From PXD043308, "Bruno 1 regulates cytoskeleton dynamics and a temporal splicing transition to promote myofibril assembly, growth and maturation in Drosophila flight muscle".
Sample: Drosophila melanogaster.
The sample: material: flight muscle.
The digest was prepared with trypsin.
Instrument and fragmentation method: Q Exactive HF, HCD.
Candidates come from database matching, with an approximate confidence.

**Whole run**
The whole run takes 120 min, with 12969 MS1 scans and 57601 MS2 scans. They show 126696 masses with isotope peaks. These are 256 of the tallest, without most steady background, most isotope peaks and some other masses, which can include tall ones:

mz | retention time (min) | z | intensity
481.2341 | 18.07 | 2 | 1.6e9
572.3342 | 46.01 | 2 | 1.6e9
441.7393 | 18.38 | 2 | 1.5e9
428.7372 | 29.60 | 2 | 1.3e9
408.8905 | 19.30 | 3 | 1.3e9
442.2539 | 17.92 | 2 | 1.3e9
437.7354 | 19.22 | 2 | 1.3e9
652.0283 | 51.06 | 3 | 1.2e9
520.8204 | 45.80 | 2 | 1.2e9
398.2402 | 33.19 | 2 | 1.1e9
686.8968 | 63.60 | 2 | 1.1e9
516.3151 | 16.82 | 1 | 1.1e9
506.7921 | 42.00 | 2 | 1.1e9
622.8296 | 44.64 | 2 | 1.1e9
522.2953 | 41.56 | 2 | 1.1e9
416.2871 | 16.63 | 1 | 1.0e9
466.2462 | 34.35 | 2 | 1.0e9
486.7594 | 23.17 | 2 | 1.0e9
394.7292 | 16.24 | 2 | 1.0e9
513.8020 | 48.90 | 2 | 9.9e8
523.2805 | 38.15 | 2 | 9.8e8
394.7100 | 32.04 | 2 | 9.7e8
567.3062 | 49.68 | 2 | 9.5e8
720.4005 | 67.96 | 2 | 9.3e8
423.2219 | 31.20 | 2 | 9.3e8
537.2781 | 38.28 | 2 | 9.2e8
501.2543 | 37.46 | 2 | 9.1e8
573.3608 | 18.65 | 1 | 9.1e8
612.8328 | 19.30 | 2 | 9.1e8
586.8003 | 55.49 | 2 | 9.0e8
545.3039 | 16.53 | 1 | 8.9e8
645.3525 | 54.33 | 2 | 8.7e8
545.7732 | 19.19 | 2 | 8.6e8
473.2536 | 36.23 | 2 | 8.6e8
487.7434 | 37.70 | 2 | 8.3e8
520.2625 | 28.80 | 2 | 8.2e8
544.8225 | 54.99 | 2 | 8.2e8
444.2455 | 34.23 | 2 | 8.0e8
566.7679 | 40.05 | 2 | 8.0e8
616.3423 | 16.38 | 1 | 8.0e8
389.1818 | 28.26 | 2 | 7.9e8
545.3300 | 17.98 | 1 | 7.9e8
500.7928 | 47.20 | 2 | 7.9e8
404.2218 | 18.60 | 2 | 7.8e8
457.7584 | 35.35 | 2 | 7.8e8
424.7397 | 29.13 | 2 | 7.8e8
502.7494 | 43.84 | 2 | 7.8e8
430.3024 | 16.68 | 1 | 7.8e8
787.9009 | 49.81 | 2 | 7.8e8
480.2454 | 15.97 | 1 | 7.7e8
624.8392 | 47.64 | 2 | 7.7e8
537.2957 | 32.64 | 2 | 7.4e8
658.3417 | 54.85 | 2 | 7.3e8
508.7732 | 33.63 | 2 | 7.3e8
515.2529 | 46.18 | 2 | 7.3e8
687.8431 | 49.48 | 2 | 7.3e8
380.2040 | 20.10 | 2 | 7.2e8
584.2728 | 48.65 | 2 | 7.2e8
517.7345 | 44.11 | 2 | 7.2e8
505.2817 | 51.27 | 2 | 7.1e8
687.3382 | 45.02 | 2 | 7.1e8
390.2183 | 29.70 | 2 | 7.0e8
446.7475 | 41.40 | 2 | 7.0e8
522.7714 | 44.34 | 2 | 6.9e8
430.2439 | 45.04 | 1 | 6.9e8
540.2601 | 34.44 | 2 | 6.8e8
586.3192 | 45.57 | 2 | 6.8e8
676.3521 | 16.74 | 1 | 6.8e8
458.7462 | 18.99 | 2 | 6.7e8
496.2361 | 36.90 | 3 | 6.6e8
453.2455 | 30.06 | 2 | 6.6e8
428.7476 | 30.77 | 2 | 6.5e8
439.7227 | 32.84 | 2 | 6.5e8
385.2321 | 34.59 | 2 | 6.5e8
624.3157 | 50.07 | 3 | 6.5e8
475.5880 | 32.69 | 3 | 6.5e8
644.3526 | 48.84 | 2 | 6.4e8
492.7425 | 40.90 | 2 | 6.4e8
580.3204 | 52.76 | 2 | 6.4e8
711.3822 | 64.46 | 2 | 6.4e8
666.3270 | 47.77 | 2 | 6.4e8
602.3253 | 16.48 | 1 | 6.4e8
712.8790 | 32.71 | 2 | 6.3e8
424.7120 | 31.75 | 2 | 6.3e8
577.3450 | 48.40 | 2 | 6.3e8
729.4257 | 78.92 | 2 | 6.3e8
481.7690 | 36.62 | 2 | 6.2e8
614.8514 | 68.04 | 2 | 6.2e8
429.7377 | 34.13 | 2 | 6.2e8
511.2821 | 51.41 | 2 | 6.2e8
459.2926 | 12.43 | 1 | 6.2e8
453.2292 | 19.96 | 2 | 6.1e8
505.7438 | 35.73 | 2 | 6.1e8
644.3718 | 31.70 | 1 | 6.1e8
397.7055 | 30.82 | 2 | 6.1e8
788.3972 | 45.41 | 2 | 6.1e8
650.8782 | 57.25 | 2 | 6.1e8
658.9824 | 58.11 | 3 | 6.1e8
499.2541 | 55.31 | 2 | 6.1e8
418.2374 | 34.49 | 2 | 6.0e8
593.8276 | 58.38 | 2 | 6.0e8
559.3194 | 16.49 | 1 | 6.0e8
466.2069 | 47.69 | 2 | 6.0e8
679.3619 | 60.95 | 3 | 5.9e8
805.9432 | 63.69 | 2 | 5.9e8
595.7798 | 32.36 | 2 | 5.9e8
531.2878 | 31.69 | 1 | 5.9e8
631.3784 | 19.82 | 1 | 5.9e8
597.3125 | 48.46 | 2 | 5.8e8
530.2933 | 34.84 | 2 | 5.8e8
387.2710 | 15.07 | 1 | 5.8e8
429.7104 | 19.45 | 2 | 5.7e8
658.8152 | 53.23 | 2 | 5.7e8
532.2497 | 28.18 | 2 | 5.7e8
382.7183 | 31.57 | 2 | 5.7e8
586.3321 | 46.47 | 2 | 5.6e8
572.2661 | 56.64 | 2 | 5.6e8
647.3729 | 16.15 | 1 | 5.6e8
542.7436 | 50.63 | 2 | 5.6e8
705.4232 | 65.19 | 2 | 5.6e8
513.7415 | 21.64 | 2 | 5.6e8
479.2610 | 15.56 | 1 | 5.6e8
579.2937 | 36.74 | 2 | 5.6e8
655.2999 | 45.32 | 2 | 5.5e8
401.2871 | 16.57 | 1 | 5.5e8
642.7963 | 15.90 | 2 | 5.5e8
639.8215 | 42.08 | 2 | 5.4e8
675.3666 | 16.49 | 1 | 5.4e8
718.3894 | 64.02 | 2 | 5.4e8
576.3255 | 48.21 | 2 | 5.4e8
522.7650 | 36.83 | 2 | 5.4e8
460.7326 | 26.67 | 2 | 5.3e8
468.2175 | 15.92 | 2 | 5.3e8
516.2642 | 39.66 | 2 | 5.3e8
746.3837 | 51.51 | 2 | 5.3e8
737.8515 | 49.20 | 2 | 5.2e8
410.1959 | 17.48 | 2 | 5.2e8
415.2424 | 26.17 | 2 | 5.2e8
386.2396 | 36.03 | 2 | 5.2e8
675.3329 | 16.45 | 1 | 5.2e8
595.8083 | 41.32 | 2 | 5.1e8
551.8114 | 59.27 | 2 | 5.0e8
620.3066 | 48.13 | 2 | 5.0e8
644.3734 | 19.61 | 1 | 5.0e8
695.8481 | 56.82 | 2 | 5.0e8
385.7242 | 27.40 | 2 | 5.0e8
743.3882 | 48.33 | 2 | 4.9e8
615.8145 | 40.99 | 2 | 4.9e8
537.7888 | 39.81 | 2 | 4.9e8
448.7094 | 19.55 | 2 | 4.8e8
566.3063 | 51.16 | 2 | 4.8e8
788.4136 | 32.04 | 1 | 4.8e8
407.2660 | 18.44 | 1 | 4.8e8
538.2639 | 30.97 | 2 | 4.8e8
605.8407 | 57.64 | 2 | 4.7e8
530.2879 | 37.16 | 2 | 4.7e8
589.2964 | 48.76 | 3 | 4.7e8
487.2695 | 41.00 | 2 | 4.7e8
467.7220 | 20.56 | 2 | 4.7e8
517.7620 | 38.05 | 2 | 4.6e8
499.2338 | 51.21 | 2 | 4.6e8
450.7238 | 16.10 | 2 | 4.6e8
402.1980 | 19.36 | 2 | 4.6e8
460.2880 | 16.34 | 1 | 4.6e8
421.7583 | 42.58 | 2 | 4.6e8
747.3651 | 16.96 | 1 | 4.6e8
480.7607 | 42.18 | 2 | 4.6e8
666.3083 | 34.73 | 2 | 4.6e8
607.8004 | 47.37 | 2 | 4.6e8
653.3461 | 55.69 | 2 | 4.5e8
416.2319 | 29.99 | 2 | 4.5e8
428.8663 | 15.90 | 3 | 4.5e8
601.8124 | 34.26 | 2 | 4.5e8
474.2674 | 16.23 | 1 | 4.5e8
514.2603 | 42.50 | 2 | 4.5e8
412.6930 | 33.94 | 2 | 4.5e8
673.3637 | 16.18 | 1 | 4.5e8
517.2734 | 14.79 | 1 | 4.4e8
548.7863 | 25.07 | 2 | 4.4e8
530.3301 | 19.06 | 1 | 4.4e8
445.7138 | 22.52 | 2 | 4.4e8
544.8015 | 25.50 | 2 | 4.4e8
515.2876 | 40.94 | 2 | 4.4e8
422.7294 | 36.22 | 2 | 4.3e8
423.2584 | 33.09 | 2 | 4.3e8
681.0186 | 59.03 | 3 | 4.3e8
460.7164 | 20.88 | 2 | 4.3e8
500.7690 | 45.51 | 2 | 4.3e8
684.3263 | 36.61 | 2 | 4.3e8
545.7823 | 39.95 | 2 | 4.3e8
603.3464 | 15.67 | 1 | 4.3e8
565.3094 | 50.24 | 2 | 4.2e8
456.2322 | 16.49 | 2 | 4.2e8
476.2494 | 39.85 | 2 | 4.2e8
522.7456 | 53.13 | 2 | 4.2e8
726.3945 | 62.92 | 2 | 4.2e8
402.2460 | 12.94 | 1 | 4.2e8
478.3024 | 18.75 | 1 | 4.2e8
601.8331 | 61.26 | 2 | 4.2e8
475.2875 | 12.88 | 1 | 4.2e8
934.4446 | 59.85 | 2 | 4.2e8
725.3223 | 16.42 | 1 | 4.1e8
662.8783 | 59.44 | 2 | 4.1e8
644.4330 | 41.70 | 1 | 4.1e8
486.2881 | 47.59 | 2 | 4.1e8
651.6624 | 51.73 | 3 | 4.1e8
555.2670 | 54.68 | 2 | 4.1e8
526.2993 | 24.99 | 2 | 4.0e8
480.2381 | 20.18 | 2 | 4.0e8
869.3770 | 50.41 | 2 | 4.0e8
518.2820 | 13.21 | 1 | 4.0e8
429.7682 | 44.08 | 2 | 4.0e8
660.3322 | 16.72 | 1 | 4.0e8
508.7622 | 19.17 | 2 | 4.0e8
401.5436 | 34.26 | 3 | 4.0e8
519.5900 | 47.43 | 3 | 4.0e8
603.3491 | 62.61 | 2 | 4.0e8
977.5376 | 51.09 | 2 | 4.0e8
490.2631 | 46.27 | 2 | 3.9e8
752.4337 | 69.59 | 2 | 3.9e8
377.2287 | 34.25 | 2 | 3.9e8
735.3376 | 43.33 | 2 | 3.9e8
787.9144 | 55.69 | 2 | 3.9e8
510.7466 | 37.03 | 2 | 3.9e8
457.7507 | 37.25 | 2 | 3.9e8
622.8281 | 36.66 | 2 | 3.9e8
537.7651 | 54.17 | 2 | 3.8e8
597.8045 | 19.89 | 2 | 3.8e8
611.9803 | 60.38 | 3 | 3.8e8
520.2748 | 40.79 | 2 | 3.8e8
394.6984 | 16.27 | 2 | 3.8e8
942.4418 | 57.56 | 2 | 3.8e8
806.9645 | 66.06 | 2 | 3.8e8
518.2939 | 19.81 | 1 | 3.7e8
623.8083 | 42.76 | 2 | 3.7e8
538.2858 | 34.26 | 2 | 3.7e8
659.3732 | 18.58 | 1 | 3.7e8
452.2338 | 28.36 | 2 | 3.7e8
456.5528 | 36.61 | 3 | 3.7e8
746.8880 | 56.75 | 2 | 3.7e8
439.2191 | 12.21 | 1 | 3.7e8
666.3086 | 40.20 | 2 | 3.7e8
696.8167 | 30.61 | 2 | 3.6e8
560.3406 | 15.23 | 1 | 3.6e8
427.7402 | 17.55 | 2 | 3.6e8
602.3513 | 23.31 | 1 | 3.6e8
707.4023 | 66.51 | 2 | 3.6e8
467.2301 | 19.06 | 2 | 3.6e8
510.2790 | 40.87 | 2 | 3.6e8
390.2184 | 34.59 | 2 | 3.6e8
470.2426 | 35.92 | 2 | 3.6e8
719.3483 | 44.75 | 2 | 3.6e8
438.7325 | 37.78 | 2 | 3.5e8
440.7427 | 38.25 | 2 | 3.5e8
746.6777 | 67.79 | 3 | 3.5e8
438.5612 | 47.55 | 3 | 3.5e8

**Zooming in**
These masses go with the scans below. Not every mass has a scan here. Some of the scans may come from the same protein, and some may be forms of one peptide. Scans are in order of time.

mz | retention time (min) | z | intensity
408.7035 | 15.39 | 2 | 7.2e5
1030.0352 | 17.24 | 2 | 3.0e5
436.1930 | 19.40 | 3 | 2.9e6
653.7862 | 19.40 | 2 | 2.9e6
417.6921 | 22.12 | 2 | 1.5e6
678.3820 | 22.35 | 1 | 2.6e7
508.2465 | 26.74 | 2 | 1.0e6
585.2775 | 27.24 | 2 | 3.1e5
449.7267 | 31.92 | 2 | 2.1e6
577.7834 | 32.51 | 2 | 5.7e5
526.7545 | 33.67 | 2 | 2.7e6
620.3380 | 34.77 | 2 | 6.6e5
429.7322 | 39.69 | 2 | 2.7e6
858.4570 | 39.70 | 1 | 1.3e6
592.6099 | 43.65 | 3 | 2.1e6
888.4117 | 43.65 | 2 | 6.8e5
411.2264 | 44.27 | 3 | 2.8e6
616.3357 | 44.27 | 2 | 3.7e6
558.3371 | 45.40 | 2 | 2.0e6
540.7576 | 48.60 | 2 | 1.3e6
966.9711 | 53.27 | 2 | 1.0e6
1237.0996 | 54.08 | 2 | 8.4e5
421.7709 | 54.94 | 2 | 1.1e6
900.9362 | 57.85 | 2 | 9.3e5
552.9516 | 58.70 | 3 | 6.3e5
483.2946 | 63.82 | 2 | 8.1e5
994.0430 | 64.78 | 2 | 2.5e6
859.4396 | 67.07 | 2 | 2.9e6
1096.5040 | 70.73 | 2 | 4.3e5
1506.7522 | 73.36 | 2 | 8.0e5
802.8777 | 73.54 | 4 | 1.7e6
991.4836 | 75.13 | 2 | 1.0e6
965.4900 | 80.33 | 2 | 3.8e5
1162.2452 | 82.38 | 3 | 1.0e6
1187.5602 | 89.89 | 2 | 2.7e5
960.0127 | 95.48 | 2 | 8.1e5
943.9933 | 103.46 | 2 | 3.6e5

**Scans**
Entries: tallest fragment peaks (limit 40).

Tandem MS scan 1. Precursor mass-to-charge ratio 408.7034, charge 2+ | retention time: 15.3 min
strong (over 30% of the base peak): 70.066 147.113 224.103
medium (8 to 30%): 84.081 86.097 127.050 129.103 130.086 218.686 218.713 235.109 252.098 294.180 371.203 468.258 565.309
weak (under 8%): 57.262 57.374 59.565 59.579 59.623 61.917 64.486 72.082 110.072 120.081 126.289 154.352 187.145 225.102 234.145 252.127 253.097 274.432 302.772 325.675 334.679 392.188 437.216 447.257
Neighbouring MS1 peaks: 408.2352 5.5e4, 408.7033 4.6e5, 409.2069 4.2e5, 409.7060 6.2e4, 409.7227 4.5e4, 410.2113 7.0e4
What each peak is:
- Imm-P, 70.07
- Imm-K-NH3, 84.08
- Imm-H, 110.07
- y1-H2O, 129.10
- y1-NH3, 130.09
- y1, 147.11
- b2, 235.11
- y4, 468.26
Top hit: YANSHPK
Reliability: unlikely, 25%
Close rivals: anything else - likely, 75%

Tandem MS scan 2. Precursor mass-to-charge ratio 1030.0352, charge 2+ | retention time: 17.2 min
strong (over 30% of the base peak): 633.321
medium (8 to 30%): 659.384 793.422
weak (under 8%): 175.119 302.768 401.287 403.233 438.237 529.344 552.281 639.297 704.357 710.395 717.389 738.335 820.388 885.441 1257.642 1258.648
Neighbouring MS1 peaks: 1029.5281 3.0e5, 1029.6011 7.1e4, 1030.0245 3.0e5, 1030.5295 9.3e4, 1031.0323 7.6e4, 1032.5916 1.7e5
What each peak is: no assignments
Top hit: none found

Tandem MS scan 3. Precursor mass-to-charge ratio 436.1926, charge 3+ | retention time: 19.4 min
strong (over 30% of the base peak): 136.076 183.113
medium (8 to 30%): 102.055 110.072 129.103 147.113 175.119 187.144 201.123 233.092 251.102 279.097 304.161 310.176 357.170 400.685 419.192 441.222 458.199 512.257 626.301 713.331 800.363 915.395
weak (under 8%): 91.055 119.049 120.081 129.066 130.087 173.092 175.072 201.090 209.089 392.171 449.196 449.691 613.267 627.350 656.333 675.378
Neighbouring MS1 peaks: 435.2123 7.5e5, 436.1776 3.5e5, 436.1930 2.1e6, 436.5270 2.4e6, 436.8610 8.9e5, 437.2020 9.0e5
What each peak is:
- a1, 102.06
- Imm-H, 110.07
- Imm-Y, 136.08
- SS internal, 175.07
- y1, 175.12
- a2, 201.12
- YD-CO internal, 251.10
- YD internal, 279.10
- y2, 304.16
- y6(2+), 357.17
- y7-NH3(2+), 392.17
- y7(2+), 400.69
- y3, 441.22
- y8-H2O(2+), 449.20
- y8-NH3(2+), 449.69
- y8(2+), 458.20
- y4, 512.26
- y5, 626.30
- y6, 713.33
- y7, 800.36
- y8, 915.40
Top hit: EVYDSSNAHER
Reliability: confident, 99%

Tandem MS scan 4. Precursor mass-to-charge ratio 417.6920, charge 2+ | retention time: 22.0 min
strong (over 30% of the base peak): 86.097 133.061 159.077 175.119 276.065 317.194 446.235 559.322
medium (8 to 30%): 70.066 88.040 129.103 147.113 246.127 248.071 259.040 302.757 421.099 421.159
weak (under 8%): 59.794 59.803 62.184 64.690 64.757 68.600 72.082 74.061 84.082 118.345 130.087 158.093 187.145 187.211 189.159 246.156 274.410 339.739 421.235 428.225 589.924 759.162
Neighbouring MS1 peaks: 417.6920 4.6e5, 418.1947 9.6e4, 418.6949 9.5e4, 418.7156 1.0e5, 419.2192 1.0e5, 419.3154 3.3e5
What each peak is:
- Imm-L/I, 86.10
- a1, 88.04
- y1-NH3, 158.09
- y1, 175.12
- y2, 246.16
- a2, 248.07
- b2, 276.07
- y3, 317.19
- y4-H2O, 428.23
- y4, 446.24
- y5, 559.32
Top hit: DC[Carbamidomethyl]IEAAR
Reliability: confident, 99%

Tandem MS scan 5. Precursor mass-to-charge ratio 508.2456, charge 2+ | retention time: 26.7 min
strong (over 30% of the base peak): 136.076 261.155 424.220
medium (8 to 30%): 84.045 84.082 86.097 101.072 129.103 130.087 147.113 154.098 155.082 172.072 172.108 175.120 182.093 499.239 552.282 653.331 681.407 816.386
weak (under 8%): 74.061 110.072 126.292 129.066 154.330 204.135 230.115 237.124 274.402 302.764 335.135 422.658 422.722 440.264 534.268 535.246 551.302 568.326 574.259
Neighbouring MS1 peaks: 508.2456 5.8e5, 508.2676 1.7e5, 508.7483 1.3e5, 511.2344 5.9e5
What each peak is:
- Imm-T, 74.06
- Imm-Q-NH3, 84.05
- Imm-K-NH3, 84.08
- a1, 101.07
- y1-H2O, 129.10
- y1-NH3, 130.09
- Imm-Y, 136.08
- y1, 147.11
- a2, 172.11
- b2-H2O, 182.09
- y2, 204.14
- TQ internal, 230.12
- y3, 261.16
- y4, 424.22
- prec-H2O(2+), 499.24
- y5-NH3, 535.25
- y5, 552.28
- b5-H2O, 574.26
- y6, 653.33
- y7, 816.39
Top hit: QAYTQYGGK
Reliability: confident, 99%

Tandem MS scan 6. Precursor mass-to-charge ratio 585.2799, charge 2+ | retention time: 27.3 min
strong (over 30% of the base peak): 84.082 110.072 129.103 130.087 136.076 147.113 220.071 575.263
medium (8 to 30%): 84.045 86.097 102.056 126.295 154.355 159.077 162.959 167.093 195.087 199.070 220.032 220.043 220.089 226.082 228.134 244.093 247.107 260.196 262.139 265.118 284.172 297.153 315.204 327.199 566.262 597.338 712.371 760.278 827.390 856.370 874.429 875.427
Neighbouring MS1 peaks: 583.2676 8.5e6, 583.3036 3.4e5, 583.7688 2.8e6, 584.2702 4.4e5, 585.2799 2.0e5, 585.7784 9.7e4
What each peak is:
- Imm-E-H2O, 84.05
- Imm-K-NH3, 84.08
- Imm-L/I, 86.10
- a1, 102.06
- Imm-H, 110.07
- y1-H2O, 129.10
- y1-NH3, 130.09
- y1, 147.11
- b2-H2O, 226.08
- b2, 244.09
- y2, 284.17
- y5, 597.34
- y6, 712.37
- y7, 827.39
Top hit: ENVDDAELHK
Reliability: probable, 90%

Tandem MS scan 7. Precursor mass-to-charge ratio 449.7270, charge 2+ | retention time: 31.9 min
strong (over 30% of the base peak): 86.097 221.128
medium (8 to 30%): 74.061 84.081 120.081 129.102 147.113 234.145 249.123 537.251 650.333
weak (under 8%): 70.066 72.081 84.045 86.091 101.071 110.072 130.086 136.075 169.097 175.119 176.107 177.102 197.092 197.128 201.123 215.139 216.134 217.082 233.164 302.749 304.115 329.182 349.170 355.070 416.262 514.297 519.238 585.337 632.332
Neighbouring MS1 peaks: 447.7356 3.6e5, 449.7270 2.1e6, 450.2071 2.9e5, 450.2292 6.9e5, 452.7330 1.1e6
What each peak is:
- a1, 74.06
- Imm-K-NH3, 84.08
- Imm-L/I, 86.10
- Imm-F, 120.08
- y1-H2O, 129.10
- y1-NH3, 130.09
- y1, 147.11
- IS internal, 201.12
- y2-H2O, 216.13
- TD internal, 217.08
- a2, 221.13
- y2, 234.15
- b2, 249.12
- STD internal, 304.12
- y3, 349.17
- y5-H2O, 519.24
- y5, 537.25
- y6, 650.33
Top hit: TFISTDSK
Reliability: probable, 90%

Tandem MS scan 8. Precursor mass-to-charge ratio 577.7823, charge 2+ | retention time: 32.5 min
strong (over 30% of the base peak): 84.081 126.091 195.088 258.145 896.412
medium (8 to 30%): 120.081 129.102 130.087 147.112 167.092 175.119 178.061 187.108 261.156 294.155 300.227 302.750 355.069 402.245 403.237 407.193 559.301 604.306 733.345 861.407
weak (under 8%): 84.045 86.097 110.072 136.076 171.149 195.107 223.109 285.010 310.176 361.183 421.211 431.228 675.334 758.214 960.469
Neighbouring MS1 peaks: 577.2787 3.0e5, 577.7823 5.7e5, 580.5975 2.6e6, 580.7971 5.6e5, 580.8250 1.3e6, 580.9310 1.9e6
What each peak is:
- Imm-E-H2O, 84.05
- Imm-K-NH3, 84.08
- Imm-L/I, 86.10
- Imm-H, 110.07
- y1-H2O, 129.10
- y1-NH3, 130.09
- y1, 147.11
- a2, 167.09
- b2, 195.09
- y2, 261.16
- b3, 294.16
- y6, 675.33
- y7, 861.41
- y8, 960.47
Top hit: GHVWIEGDNK
Reliability: confident, 99%

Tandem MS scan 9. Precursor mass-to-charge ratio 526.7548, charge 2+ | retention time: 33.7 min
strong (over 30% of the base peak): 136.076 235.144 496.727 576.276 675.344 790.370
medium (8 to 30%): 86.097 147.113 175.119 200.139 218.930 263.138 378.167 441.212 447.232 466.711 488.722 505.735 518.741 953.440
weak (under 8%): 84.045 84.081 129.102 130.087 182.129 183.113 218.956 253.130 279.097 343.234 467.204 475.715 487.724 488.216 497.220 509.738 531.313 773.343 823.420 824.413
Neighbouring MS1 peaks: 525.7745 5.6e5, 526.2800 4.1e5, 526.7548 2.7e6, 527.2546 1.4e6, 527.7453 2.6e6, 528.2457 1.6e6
What each peak is:
- Imm-E-H2O, 84.05
- Imm-Y, 136.08
- y1, 175.12
- a2, 235.14
- b2, 263.14
- YD internal, 279.10
- b3, 378.17
- y4, 447.23
- y5, 576.28
- y6, 675.34
- y7-NH3, 773.34
- y7, 790.37
- y8, 953.44
Top hit: VYDVENTGR
Reliability: confident, 99%

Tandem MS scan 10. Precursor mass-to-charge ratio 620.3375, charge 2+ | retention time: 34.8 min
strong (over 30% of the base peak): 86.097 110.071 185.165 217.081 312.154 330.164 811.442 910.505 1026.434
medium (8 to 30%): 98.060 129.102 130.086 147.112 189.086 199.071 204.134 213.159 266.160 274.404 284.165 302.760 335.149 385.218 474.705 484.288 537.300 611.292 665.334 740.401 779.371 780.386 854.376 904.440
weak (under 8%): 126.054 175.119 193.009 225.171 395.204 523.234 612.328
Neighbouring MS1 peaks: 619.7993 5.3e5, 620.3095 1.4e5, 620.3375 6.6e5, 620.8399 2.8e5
What each peak is:
- Imm-L/I, 86.10
- Imm-H, 110.07
- y1-H2O, 129.10
- y1-NH3, 130.09
- y1, 147.11
- IV-CO internal, 185.17
- a2, 189.09
- b2-H2O, 199.07
- IV internal, 213.16
- b2, 217.08
- y2-H2O, 266.16
- b3-H2O, 312.15
- b3, 330.16
- y4, 484.29
- y6, 740.40
- y7, 811.44
- y8, 910.51
Top hit: DTIVAQQSLHK
Reliability: confident, 99%

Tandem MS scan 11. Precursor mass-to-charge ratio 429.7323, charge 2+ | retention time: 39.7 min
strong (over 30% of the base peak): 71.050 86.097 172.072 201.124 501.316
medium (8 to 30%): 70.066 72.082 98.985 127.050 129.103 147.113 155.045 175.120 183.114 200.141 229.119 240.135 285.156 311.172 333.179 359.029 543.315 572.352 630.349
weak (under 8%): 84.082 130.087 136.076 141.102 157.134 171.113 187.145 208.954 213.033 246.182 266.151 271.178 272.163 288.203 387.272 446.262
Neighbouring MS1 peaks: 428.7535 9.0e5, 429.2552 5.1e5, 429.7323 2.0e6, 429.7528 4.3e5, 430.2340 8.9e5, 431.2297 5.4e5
What each peak is:
- Imm-P, 70.07
- Imm-K-NH3, 84.08
- Imm-L/I, 86.10
- y1-H2O, 129.10
- y1-NH3, 130.09
- y1, 147.11
- a2, 201.12
- b2, 229.12
- y5(2+), 272.16
- y3, 333.18
- y4, 446.26
- y5, 543.32
- y6, 630.35
Top hit: DLSPLGEK
Reliability: probable, 85%
Close rivals: anything else - unlikely, 15%
Further peaks fit a co-eluting peptide: GNLANVIR (2+, m/z 428.75): b2 172.07, y1 175.12, b3 285.16, y2 288.20, y3 387.27, y4 501.32, y5 572.35

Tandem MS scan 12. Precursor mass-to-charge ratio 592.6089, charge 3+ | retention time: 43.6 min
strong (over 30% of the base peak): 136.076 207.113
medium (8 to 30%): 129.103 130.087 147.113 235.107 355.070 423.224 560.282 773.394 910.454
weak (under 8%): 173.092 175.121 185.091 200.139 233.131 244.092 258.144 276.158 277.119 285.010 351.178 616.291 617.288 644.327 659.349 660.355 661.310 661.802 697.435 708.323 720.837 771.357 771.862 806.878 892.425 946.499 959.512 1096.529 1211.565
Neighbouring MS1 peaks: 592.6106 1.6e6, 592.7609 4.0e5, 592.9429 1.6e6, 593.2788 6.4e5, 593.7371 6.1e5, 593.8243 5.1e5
What each peak is:
- y1-H2O, 129.10
- y1-NH3, 130.09
- Imm-Y, 136.08
- y1, 147.11
- AT internal, 173.09
- a2, 207.11
- b2, 235.11
- QD internal, 244.09
- y2-H2O, 258.14
- y2, 276.16
- FE internal, 277.12
- HNV internal, 351.18
- y3, 423.22
- y4, 560.28
- y5, 659.35
- y10-H2O(2+), 661.31
- y10-NH3(2+), 661.80
- y11(2+), 720.84
- y12(2+), 771.36
- y12(2+) iso1, 771.86
- y6, 773.39
- y13(2+), 806.88
- y7, 910.45
- y8, 1096.53
- y9, 1211.57
Top hit: YATTQDWHNVHFEK
Reliability: confident, 99%

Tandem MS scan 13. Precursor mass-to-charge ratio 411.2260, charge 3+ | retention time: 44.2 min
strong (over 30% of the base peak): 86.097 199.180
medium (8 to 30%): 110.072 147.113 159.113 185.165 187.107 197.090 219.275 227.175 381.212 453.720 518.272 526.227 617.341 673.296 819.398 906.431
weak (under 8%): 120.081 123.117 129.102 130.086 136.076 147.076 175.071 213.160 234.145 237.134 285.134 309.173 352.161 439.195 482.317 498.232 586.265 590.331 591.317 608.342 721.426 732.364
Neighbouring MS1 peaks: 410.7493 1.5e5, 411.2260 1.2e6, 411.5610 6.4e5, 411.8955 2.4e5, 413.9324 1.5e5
What each peak is:
- Imm-L/I, 86.10
- Imm-H, 110.07
- Imm-F, 120.08
- y1-H2O, 129.10
- y1-NH3, 130.09
- SS-CO internal, 147.08
- y1, 147.11
- VS-CO internal, 159.11
- SS internal, 175.07
- IV-CO internal, 185.17
- VS internal, 187.11
- a2, 199.18
- IV internal, 213.16
- b2, 227.18
- y2, 234.15
- VH internal, 237.13
- HF internal, 285.13
- y5(2+), 309.17
- DVH internal, 352.16
- y3, 381.21
- SDVH internal, 439.20
- y8(2+), 453.72
- y4, 518.27
- y5, 617.34
- y6, 732.36
- y7, 819.40
- y8, 906.43
Top hit: LIVSSDVHFSK
Reliability: confident, 99%

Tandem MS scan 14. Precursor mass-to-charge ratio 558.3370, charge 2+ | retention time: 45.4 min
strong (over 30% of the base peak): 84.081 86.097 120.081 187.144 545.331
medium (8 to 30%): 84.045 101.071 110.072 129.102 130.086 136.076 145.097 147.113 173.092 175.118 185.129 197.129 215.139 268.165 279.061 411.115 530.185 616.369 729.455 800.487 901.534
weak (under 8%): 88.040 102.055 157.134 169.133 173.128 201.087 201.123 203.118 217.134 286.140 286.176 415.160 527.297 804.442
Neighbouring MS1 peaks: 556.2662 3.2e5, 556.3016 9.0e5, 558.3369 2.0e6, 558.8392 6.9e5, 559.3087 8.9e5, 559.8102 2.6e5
What each peak is: no assignments
Top hit: no reliable match

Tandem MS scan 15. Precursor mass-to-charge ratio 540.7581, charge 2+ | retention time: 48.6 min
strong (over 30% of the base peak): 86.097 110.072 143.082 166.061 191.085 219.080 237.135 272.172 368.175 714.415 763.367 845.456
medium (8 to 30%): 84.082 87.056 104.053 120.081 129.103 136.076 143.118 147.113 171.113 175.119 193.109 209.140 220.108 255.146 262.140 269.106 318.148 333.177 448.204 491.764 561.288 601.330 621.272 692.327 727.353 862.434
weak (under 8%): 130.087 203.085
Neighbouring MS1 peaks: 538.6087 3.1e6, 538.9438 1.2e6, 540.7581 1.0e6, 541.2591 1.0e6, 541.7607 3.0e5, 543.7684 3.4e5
What each peak is:
- Imm-K-NH3, 84.08
- Imm-L/I, 86.10
- Imm-M, 104.05
- y1-H2O, 129.10
- y1-NH3, 130.09
- y1, 147.11
- a2, 191.09
- b2, 219.08
- y2, 262.14
- b3, 318.15
- y3, 333.18
- y4, 448.20
- y5, 561.29
- y6, 692.33
- y7, 763.37
- y8, 862.43
Top hit: SMVAMLDADK
Reliability: confident, 99%

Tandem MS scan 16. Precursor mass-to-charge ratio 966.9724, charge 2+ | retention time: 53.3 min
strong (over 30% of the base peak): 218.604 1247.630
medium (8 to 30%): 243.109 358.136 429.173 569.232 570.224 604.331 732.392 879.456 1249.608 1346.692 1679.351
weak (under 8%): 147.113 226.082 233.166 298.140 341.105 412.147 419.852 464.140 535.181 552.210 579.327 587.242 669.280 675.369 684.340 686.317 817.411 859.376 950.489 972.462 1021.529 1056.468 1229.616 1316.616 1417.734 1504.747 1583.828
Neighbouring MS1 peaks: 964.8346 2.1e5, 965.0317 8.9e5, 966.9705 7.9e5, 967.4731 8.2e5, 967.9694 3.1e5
What each peak is:
- y1, 147.11
- b2-NH3, 226.08
- b2, 243.11
- PEA internal, 298.14
- b3-NH3, 341.11
- b3, 358.14
- b4-NH3, 412.15
- b4, 429.17
- b6-H2O, 569.23
- b6, 587.24
- y6, 604.33
- b7-NH3, 669.28
- y7, 675.37
- b7, 686.32
- y8, 732.39
- y9, 879.46
- y10, 950.49
- y11, 1021.53
- y13-H2O, 1229.62
- y13, 1247.63
- y14, 1346.69
- y15, 1417.73
- y16, 1504.75
Top hit: NQDASAVPEAAFGAGSAIEK
Reliability: confident, 99%

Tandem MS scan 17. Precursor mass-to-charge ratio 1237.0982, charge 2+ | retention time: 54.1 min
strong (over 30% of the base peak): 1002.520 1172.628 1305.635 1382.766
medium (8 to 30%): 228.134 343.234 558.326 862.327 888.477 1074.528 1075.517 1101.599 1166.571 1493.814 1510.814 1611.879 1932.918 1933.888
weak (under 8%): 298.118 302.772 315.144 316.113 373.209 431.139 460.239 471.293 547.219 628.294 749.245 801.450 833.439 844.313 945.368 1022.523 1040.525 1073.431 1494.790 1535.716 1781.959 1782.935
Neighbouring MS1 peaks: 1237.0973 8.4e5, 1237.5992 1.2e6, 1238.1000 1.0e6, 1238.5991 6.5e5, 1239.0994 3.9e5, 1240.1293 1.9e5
What each peak is:
- b3, 316.11
- y3, 343.23
- TGLT internal, 373.21
- b4, 431.14
- y5, 471.29
- y6, 558.33
- b7, 749.25
- y9, 801.45
- b8-H2O, 844.31
- b8, 862.33
- y10, 888.48
- b9-H2O, 945.37
- y11, 1002.52
- b10-H2O, 1073.43
- y12, 1101.60
- y13, 1172.63
- y15, 1382.77
- y16-NH3, 1493.81
- y16, 1510.81
- y17, 1611.88
- y19, 1781.96
Top hit: DAEDC[Carbamidomethyl]TGLTQPIAVNSGSVSGAPVK
Reliability: confident, 99%

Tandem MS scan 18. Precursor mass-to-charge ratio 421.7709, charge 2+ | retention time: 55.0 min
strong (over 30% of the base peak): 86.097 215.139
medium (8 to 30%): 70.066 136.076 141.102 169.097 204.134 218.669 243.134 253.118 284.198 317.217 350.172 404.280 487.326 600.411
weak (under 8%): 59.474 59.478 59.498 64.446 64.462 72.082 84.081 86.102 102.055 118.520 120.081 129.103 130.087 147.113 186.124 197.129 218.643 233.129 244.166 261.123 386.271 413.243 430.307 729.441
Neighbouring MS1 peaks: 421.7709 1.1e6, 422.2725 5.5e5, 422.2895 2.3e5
What each peak is:
- Imm-K-NH3, 84.08
- Imm-L/I, 86.10
- Imm-E, 102.06
- y1-H2O, 129.10
- y1-NH3, 130.09
- y1, 147.11
- y2-H2O, 186.12
- y2, 204.13
- a2, 215.14
- b2, 243.13
- y5(2+), 244.17
- LGL internal, 284.20
- y3, 317.22
- b4, 413.24
- y4, 430.31
- y5, 487.33
- y6, 600.41
- y7, 729.44
Top hit: LELGLLGK
Reliability: confident, 99%

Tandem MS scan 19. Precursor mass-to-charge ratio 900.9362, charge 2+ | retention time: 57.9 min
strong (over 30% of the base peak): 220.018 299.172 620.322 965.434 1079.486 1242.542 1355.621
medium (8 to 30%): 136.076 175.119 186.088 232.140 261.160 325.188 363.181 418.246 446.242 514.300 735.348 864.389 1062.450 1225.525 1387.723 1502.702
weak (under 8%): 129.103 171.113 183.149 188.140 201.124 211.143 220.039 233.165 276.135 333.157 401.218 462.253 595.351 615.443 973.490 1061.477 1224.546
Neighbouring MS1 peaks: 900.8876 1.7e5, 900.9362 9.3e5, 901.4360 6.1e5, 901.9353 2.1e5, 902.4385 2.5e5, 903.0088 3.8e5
What each peak is:
- Imm-Y, 136.08
- b2, 171.11
- y1, 175.12
- GQ internal, 186.09
- TV internal, 201.12
- y2, 232.14
- FL-CO internal, 233.17
- FL internal, 261.16
- QF internal, 276.14
- b3, 299.17
- GQF internal, 333.16
- y3, 363.18
- a4, 418.25
- b4, 446.24
- y4, 462.25
- y6, 620.32
- y7, 735.35
- y8, 864.39
- y9, 965.43
- y10-H2O, 1061.48
- y10-NH3, 1062.45
- y10, 1079.49
- y11-H2O, 1224.55
- y11-NH3, 1225.53
- y11, 1242.54
- y12, 1355.62
- y13, 1502.70
Top hit: LGQFLYNTEDGTVMGR
Reliability: confident, 99%

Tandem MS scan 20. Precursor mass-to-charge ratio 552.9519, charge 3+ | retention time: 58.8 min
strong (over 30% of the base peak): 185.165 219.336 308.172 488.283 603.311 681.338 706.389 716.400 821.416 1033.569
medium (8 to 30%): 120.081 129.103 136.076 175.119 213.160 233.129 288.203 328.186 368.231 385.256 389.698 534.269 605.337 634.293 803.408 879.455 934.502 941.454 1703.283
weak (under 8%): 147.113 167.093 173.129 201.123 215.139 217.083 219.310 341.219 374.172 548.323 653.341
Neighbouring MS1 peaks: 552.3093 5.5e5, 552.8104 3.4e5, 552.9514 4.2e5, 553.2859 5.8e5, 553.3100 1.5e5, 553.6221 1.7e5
What each peak is:
- Imm-Y, 136.08
- y1, 175.12
- a2, 201.12
- y2, 288.20
- b6(2+), 389.70
- y5, 716.40
- y6, 879.46
- b7, 941.45
Top hit: EVTERYYWEILR
Reliability: unlikely, 35%
Close rivals: anything else - likely, 65%

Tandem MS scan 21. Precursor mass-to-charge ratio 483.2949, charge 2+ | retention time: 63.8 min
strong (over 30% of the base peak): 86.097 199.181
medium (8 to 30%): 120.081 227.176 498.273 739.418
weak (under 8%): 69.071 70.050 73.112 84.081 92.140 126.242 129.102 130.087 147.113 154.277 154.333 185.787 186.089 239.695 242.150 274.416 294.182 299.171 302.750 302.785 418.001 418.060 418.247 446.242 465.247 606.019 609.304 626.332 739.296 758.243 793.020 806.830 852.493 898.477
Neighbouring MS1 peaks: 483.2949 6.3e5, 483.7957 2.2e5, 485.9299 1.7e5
What each peak is:
- Imm-K-NH3, 84.08
- Imm-L/I, 86.10
- Imm-F, 120.08
- y1-H2O, 129.10
- y1-NH3, 130.09
- y1, 147.11
- QG internal, 186.09
- a2, 199.18
- b2, 227.18
- LQ internal, 242.15
- y2, 294.18
- LQG internal, 299.17
- LQGF internal, 446.24
- y4, 498.27
- y5-NH3, 609.30
- y5, 626.33
- y6, 739.42
- y7, 852.49
Top hit: ILLQGFFK
Reliability: confident, 99%

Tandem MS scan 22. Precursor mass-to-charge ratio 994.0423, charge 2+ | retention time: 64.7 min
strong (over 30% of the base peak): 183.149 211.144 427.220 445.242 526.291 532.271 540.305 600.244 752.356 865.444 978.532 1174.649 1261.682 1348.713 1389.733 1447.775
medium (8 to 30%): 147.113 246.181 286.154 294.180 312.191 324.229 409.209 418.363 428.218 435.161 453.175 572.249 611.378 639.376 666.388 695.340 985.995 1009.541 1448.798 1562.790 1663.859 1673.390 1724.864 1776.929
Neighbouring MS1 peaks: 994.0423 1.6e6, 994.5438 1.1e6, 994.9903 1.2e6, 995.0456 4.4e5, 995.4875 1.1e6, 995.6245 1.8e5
What each peak is:
- y1, 147.11
- a2, 183.15
- b2, 211.14
- PLT-H2O internal, 294.18
- PLT internal, 312.19
- b3, 324.23
- PLTD internal, 427.22
- y4-NH3, 428.22
- y4, 445.24
- PLTDV internal, 526.29
- y5, 532.27
- b5, 540.31
- a6, 611.38
- b6, 639.38
- y6, 695.34
- y7, 752.36
- y8, 865.44
- y9, 978.53
- b10, 1009.54
- y11, 1174.65
- y12, 1261.68
- y13, 1348.71
- y14, 1447.78
- y15, 1562.79
- y16, 1663.86
- y17, 1776.93
Top hit: LPLTDVSSPVILGYSPNSK
Reliability: confident, 99%

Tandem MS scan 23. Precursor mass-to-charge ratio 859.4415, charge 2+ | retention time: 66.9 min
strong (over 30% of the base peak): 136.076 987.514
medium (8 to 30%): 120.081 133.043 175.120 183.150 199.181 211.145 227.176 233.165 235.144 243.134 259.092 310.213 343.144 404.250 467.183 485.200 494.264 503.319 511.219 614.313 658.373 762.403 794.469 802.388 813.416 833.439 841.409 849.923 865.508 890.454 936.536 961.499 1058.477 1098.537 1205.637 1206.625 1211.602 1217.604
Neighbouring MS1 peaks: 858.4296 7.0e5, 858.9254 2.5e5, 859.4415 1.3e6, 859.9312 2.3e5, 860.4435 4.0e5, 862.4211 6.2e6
What each peak is: no assignments
Top hit: no peptide assigned
Part of the spectrum fits: LLEEPLVAAYC[Carbamidomethyl]VTEPGAGSDVSGIK (3+, m/z 859.10): b2 227.18, y4 404.25, y5 503.32, y8 762.40, b7 794.47, y9 833.44, b8 865.51, y10 890.45, b9 936.54, y11 987.51, y13 1217.60

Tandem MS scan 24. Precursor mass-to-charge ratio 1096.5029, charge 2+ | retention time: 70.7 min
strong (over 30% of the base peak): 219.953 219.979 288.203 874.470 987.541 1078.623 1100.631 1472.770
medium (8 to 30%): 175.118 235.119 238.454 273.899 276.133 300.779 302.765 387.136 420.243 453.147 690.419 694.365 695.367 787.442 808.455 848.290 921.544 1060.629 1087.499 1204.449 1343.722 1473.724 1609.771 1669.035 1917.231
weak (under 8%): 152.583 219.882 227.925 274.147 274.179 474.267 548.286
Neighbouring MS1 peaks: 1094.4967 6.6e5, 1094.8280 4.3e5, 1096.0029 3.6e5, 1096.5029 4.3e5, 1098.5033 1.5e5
What each peak is:
- y1, 175.12
- y2, 288.20
- b3, 453.15
- y4, 474.27
- y7, 787.44
- b6, 848.29
- y8, 874.47
- y9, 987.54
- prec-NH3(2+), 1087.50
- y10, 1100.63
- b9, 1204.45
- y12, 1343.72
- y13, 1472.77
Top hit: C[Carbamidomethyl]YEEHENEIISALEADLR via the M+1 peak
Reliability: confident, 99%

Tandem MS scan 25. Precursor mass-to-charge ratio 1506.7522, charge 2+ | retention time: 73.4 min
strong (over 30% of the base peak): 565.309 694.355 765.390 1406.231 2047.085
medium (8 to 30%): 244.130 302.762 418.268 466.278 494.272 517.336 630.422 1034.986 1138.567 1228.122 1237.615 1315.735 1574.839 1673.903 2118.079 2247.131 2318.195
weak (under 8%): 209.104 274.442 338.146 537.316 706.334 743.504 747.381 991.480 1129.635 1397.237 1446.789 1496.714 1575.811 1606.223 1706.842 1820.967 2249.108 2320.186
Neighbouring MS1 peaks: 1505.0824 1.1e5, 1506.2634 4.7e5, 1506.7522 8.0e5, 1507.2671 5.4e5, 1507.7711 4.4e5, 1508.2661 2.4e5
What each peak is: no assignments
Top hit: no confident match

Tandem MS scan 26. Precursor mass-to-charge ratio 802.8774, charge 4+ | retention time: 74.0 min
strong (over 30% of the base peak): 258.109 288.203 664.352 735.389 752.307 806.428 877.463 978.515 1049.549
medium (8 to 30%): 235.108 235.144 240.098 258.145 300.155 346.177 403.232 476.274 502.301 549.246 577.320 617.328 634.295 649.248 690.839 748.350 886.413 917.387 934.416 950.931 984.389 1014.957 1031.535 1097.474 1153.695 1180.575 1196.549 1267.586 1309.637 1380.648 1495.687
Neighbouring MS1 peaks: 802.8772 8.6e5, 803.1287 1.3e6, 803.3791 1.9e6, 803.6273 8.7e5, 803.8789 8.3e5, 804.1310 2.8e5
What each peak is: no assignments
Top hit: unassigned

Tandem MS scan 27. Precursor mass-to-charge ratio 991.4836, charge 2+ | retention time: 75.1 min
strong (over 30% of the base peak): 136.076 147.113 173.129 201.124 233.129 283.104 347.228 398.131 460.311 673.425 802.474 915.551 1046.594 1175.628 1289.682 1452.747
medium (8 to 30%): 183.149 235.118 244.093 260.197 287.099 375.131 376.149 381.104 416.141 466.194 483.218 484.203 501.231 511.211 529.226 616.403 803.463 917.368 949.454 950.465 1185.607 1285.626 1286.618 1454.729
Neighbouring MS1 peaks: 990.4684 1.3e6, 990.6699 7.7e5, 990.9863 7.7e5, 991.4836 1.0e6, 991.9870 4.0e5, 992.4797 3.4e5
What each peak is: no assignments
Top hit: not identified
Part of the spectrum fits: EGNDLYNEMIEGGVISLK (2+, m/z 990.99): y1 147.11, y2 260.20, y3 347.23, b4 416.14, y4 460.31, b5 529.23, y6 616.40, y7 673.43, y9 915.55, y10 1046.59, y11 1175.63, y12 1289.68, y13 1452.75

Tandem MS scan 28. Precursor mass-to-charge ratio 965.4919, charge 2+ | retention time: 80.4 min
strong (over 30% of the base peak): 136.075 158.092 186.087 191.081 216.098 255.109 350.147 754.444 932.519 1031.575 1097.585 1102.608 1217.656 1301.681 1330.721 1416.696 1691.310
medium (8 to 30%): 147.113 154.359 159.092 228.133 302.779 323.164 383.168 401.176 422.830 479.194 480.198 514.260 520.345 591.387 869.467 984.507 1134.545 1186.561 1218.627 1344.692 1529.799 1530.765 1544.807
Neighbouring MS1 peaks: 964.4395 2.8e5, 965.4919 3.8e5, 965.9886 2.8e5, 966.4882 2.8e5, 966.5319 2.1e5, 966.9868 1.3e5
What each peak is:
- Imm-Y, 136.08
- y1, 147.11
- a2, 158.09
- b2, 186.09
- SQ internal, 216.10
- b3-H2O, 255.11
- b4-H2O, 383.17
- b4, 401.18
- b5, 514.26
- y4, 520.35
- y5, 591.39
- y6, 754.44
- y7, 869.47
- y8, 984.51
- y9, 1097.59
- y11, 1301.68
- y12, 1416.70
- y13, 1529.80
Top hit: NASQIDGFLDDYAFLIK
Reliability: probable, 90%

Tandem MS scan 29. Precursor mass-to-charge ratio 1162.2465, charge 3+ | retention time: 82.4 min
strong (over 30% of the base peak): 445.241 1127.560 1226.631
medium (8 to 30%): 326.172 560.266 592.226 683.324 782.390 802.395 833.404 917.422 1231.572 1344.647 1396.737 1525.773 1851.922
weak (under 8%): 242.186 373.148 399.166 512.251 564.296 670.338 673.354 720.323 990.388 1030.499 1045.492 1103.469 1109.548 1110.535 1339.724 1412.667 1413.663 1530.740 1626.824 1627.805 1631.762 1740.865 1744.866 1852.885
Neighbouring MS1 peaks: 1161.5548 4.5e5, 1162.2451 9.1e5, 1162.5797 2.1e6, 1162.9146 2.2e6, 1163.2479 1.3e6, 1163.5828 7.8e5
What each peak is:
- b2, 242.19
- PLD internal, 326.17
- PDW internal, 399.17
- y4, 445.24
- PDWL internal, 512.25
- y5, 560.27
- PDSEY internal, 592.23
- b6, 670.34
- y6, 673.35
- PLDELD internal, 683.32
- y7, 802.40
- b7, 833.40
- y8, 917.42
- y9, 1030.50
- b9, 1045.49
- y10-H2O, 1109.55
- y10-NH3, 1110.54
- y10, 1127.56
- y11, 1226.63
- b10, 1231.57
- y12, 1339.72
- b11, 1344.65
- y13, 1396.74
- y14, 1525.77
- b12, 1530.74
- y15, 1626.82
- b13, 1631.76
- y16, 1740.87
- b14, 1744.87
Top hit: IKPDSEYPDWLWTLNTEGIVPLDELDPNSK
Reliability: confident, 99%

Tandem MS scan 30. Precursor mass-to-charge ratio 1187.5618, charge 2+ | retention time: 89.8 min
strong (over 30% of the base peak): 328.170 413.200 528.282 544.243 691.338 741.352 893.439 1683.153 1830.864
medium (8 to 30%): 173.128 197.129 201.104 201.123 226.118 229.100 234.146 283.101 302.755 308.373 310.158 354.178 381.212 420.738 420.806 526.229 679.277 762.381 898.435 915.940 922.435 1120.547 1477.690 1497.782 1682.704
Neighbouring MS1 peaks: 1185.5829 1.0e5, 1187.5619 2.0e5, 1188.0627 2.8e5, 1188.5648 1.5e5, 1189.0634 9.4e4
What each peak is:
- VT-CO internal, 173.13
- PV internal, 197.13
- a2, 201.10
- VT internal, 201.12
- PQ internal, 226.12
- b2, 229.10
- y2, 234.15
- b3-H2O, 310.16
- b3, 328.17
- PQQ internal, 354.18
- y3, 381.21
- PVTD internal, 413.20
- b5-H2O, 526.23
- y4, 528.28
- b5, 544.24
- y5, 691.34
- y6, 762.38
- y7, 893.44
- y15(2+), 915.94
- y9, 1120.55
- y12, 1477.69
- y15, 1830.86
Top hit: MPVTDPQQLEDNLMAYFFSK
Reliability: confident, 99%

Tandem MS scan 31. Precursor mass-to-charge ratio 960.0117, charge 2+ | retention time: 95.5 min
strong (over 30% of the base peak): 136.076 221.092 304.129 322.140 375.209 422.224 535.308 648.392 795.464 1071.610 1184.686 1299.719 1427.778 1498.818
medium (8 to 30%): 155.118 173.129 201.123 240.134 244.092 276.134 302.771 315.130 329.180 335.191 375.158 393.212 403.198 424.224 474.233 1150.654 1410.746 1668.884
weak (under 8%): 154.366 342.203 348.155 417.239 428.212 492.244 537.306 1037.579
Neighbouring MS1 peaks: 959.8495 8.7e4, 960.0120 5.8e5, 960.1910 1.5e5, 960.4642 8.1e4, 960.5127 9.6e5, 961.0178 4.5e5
What each peak is:
- Imm-Y, 136.08
- TV-CO internal, 173.13
- TV internal, 201.12
- b2, 221.09
- QD internal, 244.09
- b3-H2O, 304.13
- AQD internal, 315.13
- b3, 322.14
- GTVA internal, 329.18
- y3, 335.19
- DLL internal, 342.20
- b4-H2O, 403.20
- y4, 422.22
- LYF internal, 424.22
- AQDL internal, 428.21
- b5-H2O, 474.23
- b5, 492.24
- y5, 535.31
- LLYF internal, 537.31
- y6, 648.39
- y7, 795.46
- y9, 1071.61
- y10, 1184.69
- y11, 1299.72
- y12-NH3, 1410.75
- y12, 1427.78
- y13, 1498.82
Top hit: YGTVAQDLLYFLLSSTK
Reliability: confident, 99%

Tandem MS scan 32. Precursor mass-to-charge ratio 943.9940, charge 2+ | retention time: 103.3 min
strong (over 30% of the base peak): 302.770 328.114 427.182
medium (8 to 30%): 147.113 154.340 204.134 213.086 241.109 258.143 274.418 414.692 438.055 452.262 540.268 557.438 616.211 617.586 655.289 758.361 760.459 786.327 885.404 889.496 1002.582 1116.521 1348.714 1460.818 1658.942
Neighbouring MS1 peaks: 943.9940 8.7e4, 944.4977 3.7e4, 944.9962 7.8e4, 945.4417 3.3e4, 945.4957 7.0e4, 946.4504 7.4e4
What each peak is:
- y1, 147.11
- y2, 204.13
- b2, 213.09
- b3, 328.11
- b4, 427.18
- b5, 540.27
- b6, 655.29
- y7, 760.46
- b7, 786.33
- b8, 885.40
- y8, 889.50
- y9, 1002.58
- y13, 1460.82
Top hit: DPDVLDMVIETLTQIGK
Reliability: confident, 99%

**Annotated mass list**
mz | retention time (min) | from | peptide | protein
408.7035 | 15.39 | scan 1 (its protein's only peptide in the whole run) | YANSHPK (only a guess) | Uncharacterized protein, isoform D (L0MLI5), if the peptide is right (rests on one peptide)
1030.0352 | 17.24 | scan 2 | unassigned | -
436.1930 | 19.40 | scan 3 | EVYDSSNAHER | Pmi
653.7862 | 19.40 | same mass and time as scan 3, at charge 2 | EVYDSSNAHER | Pmi
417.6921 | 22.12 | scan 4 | DC[Carbamidomethyl]IEAAR | Dp1
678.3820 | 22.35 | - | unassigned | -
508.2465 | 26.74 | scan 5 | QAYTQYGGK | Prosalpha3 (or a close relative)
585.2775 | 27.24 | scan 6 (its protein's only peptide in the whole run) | ENVDDAELHK | Nrd1 (rests on one peptide)
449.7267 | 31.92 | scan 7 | TFISTDSK | Pepck2
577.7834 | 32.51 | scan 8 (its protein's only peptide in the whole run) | GHVWIEGDNK | Mitochondrial inner membrane protease subunit (B3DML2) (rests on one peptide)
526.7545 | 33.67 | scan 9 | VYDVENTGR | CalpA
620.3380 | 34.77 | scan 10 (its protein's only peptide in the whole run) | DTIVAQQSLHK | Smyd4-2 (rests on one peptide)
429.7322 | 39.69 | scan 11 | DLSPLGEK | Aldh-III
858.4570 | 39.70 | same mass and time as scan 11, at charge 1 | DLSPLGEK | Aldh-III
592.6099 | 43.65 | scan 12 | YATTQDWHNVHFEK | RE10908p (Q5BIA9)
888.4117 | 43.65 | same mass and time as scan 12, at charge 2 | YATTQDWHNVHFEK | RE10908p (Q5BIA9)
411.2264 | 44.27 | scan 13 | LIVSSDVHFSK | RpL22
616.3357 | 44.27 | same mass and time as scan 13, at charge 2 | LIVSSDVHFSK | RpL22
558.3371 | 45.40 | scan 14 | unassigned | -
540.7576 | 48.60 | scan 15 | SMVAMLDADK | CalpA
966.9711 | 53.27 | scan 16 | NQDASAVPEAAFGAGSAIEK | RE10908p (Q5BIA9)
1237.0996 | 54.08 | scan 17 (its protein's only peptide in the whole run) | DAEDC[Carbamidomethyl]TGLTQPIAVNSGSVSGAPVK | GEO09647p1 (Q7JRC0) (rests on one peptide)
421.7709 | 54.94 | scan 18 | LELGLLGK | AlaRS-m
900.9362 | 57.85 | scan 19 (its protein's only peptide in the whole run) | LGQFLYNTEDGTVMGR | nrv2 (rests on one peptide)
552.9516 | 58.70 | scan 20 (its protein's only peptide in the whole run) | EVTERYYWEILR (only a guess) | CG8858, if the peptide is right (rests on one peptide)
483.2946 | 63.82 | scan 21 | ILLQGFFK | GH10454p (Q961Q8)
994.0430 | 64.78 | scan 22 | LPLTDVSSPVILGYSPNSK | Pmi
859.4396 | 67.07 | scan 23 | unassigned | -
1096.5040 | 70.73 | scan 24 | C[Carbamidomethyl]YEEHENEIISALEADLR via the M+1 peak | Aldh-III
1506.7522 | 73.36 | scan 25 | unassigned | -
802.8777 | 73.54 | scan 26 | unassigned | -
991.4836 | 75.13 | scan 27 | unassigned | -
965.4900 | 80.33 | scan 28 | NASQIDGFLDDYAFLIK | RE10908p (Q5BIA9)
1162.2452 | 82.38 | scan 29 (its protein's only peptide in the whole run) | IKPDSEYPDWLWTLNTEGIVPLDELDPNSK | mRpL54 (rests on one peptide)
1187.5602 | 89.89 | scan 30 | MPVTDPQQLEDNLMAYFFSK | RE10908p (Q5BIA9)
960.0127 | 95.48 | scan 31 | YGTVAQDLLYFLLSSTK | GH10454p (Q961Q8)
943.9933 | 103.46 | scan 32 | DPDVLDMVIETLTQIGK | RE10908p (Q5BIA9)

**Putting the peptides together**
- Scans 3 and 22: 2 peptides of Transmembrane protein 11 homolog, mitochondrial (Pmi, Q8IQ56). These scans cover residues 20-30 and 130-148 of its 182 residues.
- Scans 9 and 15: 2 peptides of Calpain-A (CalpA, Q11002). These scans cover residues 706-715 and 740-748 of its 828 residues.
- Scans 11 and 24: 2 peptides of Aldehyde dehydrogenase type III, isoform Q (Aldh-III, A0A0C4DHC8). These scans cover residues 102-119 and 498-505 of its 564 residues.
- Scans 12, 16, 28, 30 and 32: 5 peptides of RE10908p (Dmel\CG8613, Q5BIA9). These scans cover residues 240-259, 302-318, 332-345, 585-601 and 787-806 of its 808 residues.
- Scans 21 and 31: 2 peptides of GH10454p (Dmel\CG10562, Q961Q8). These scans cover residues 181-188 and 281-297 of its 405 residues.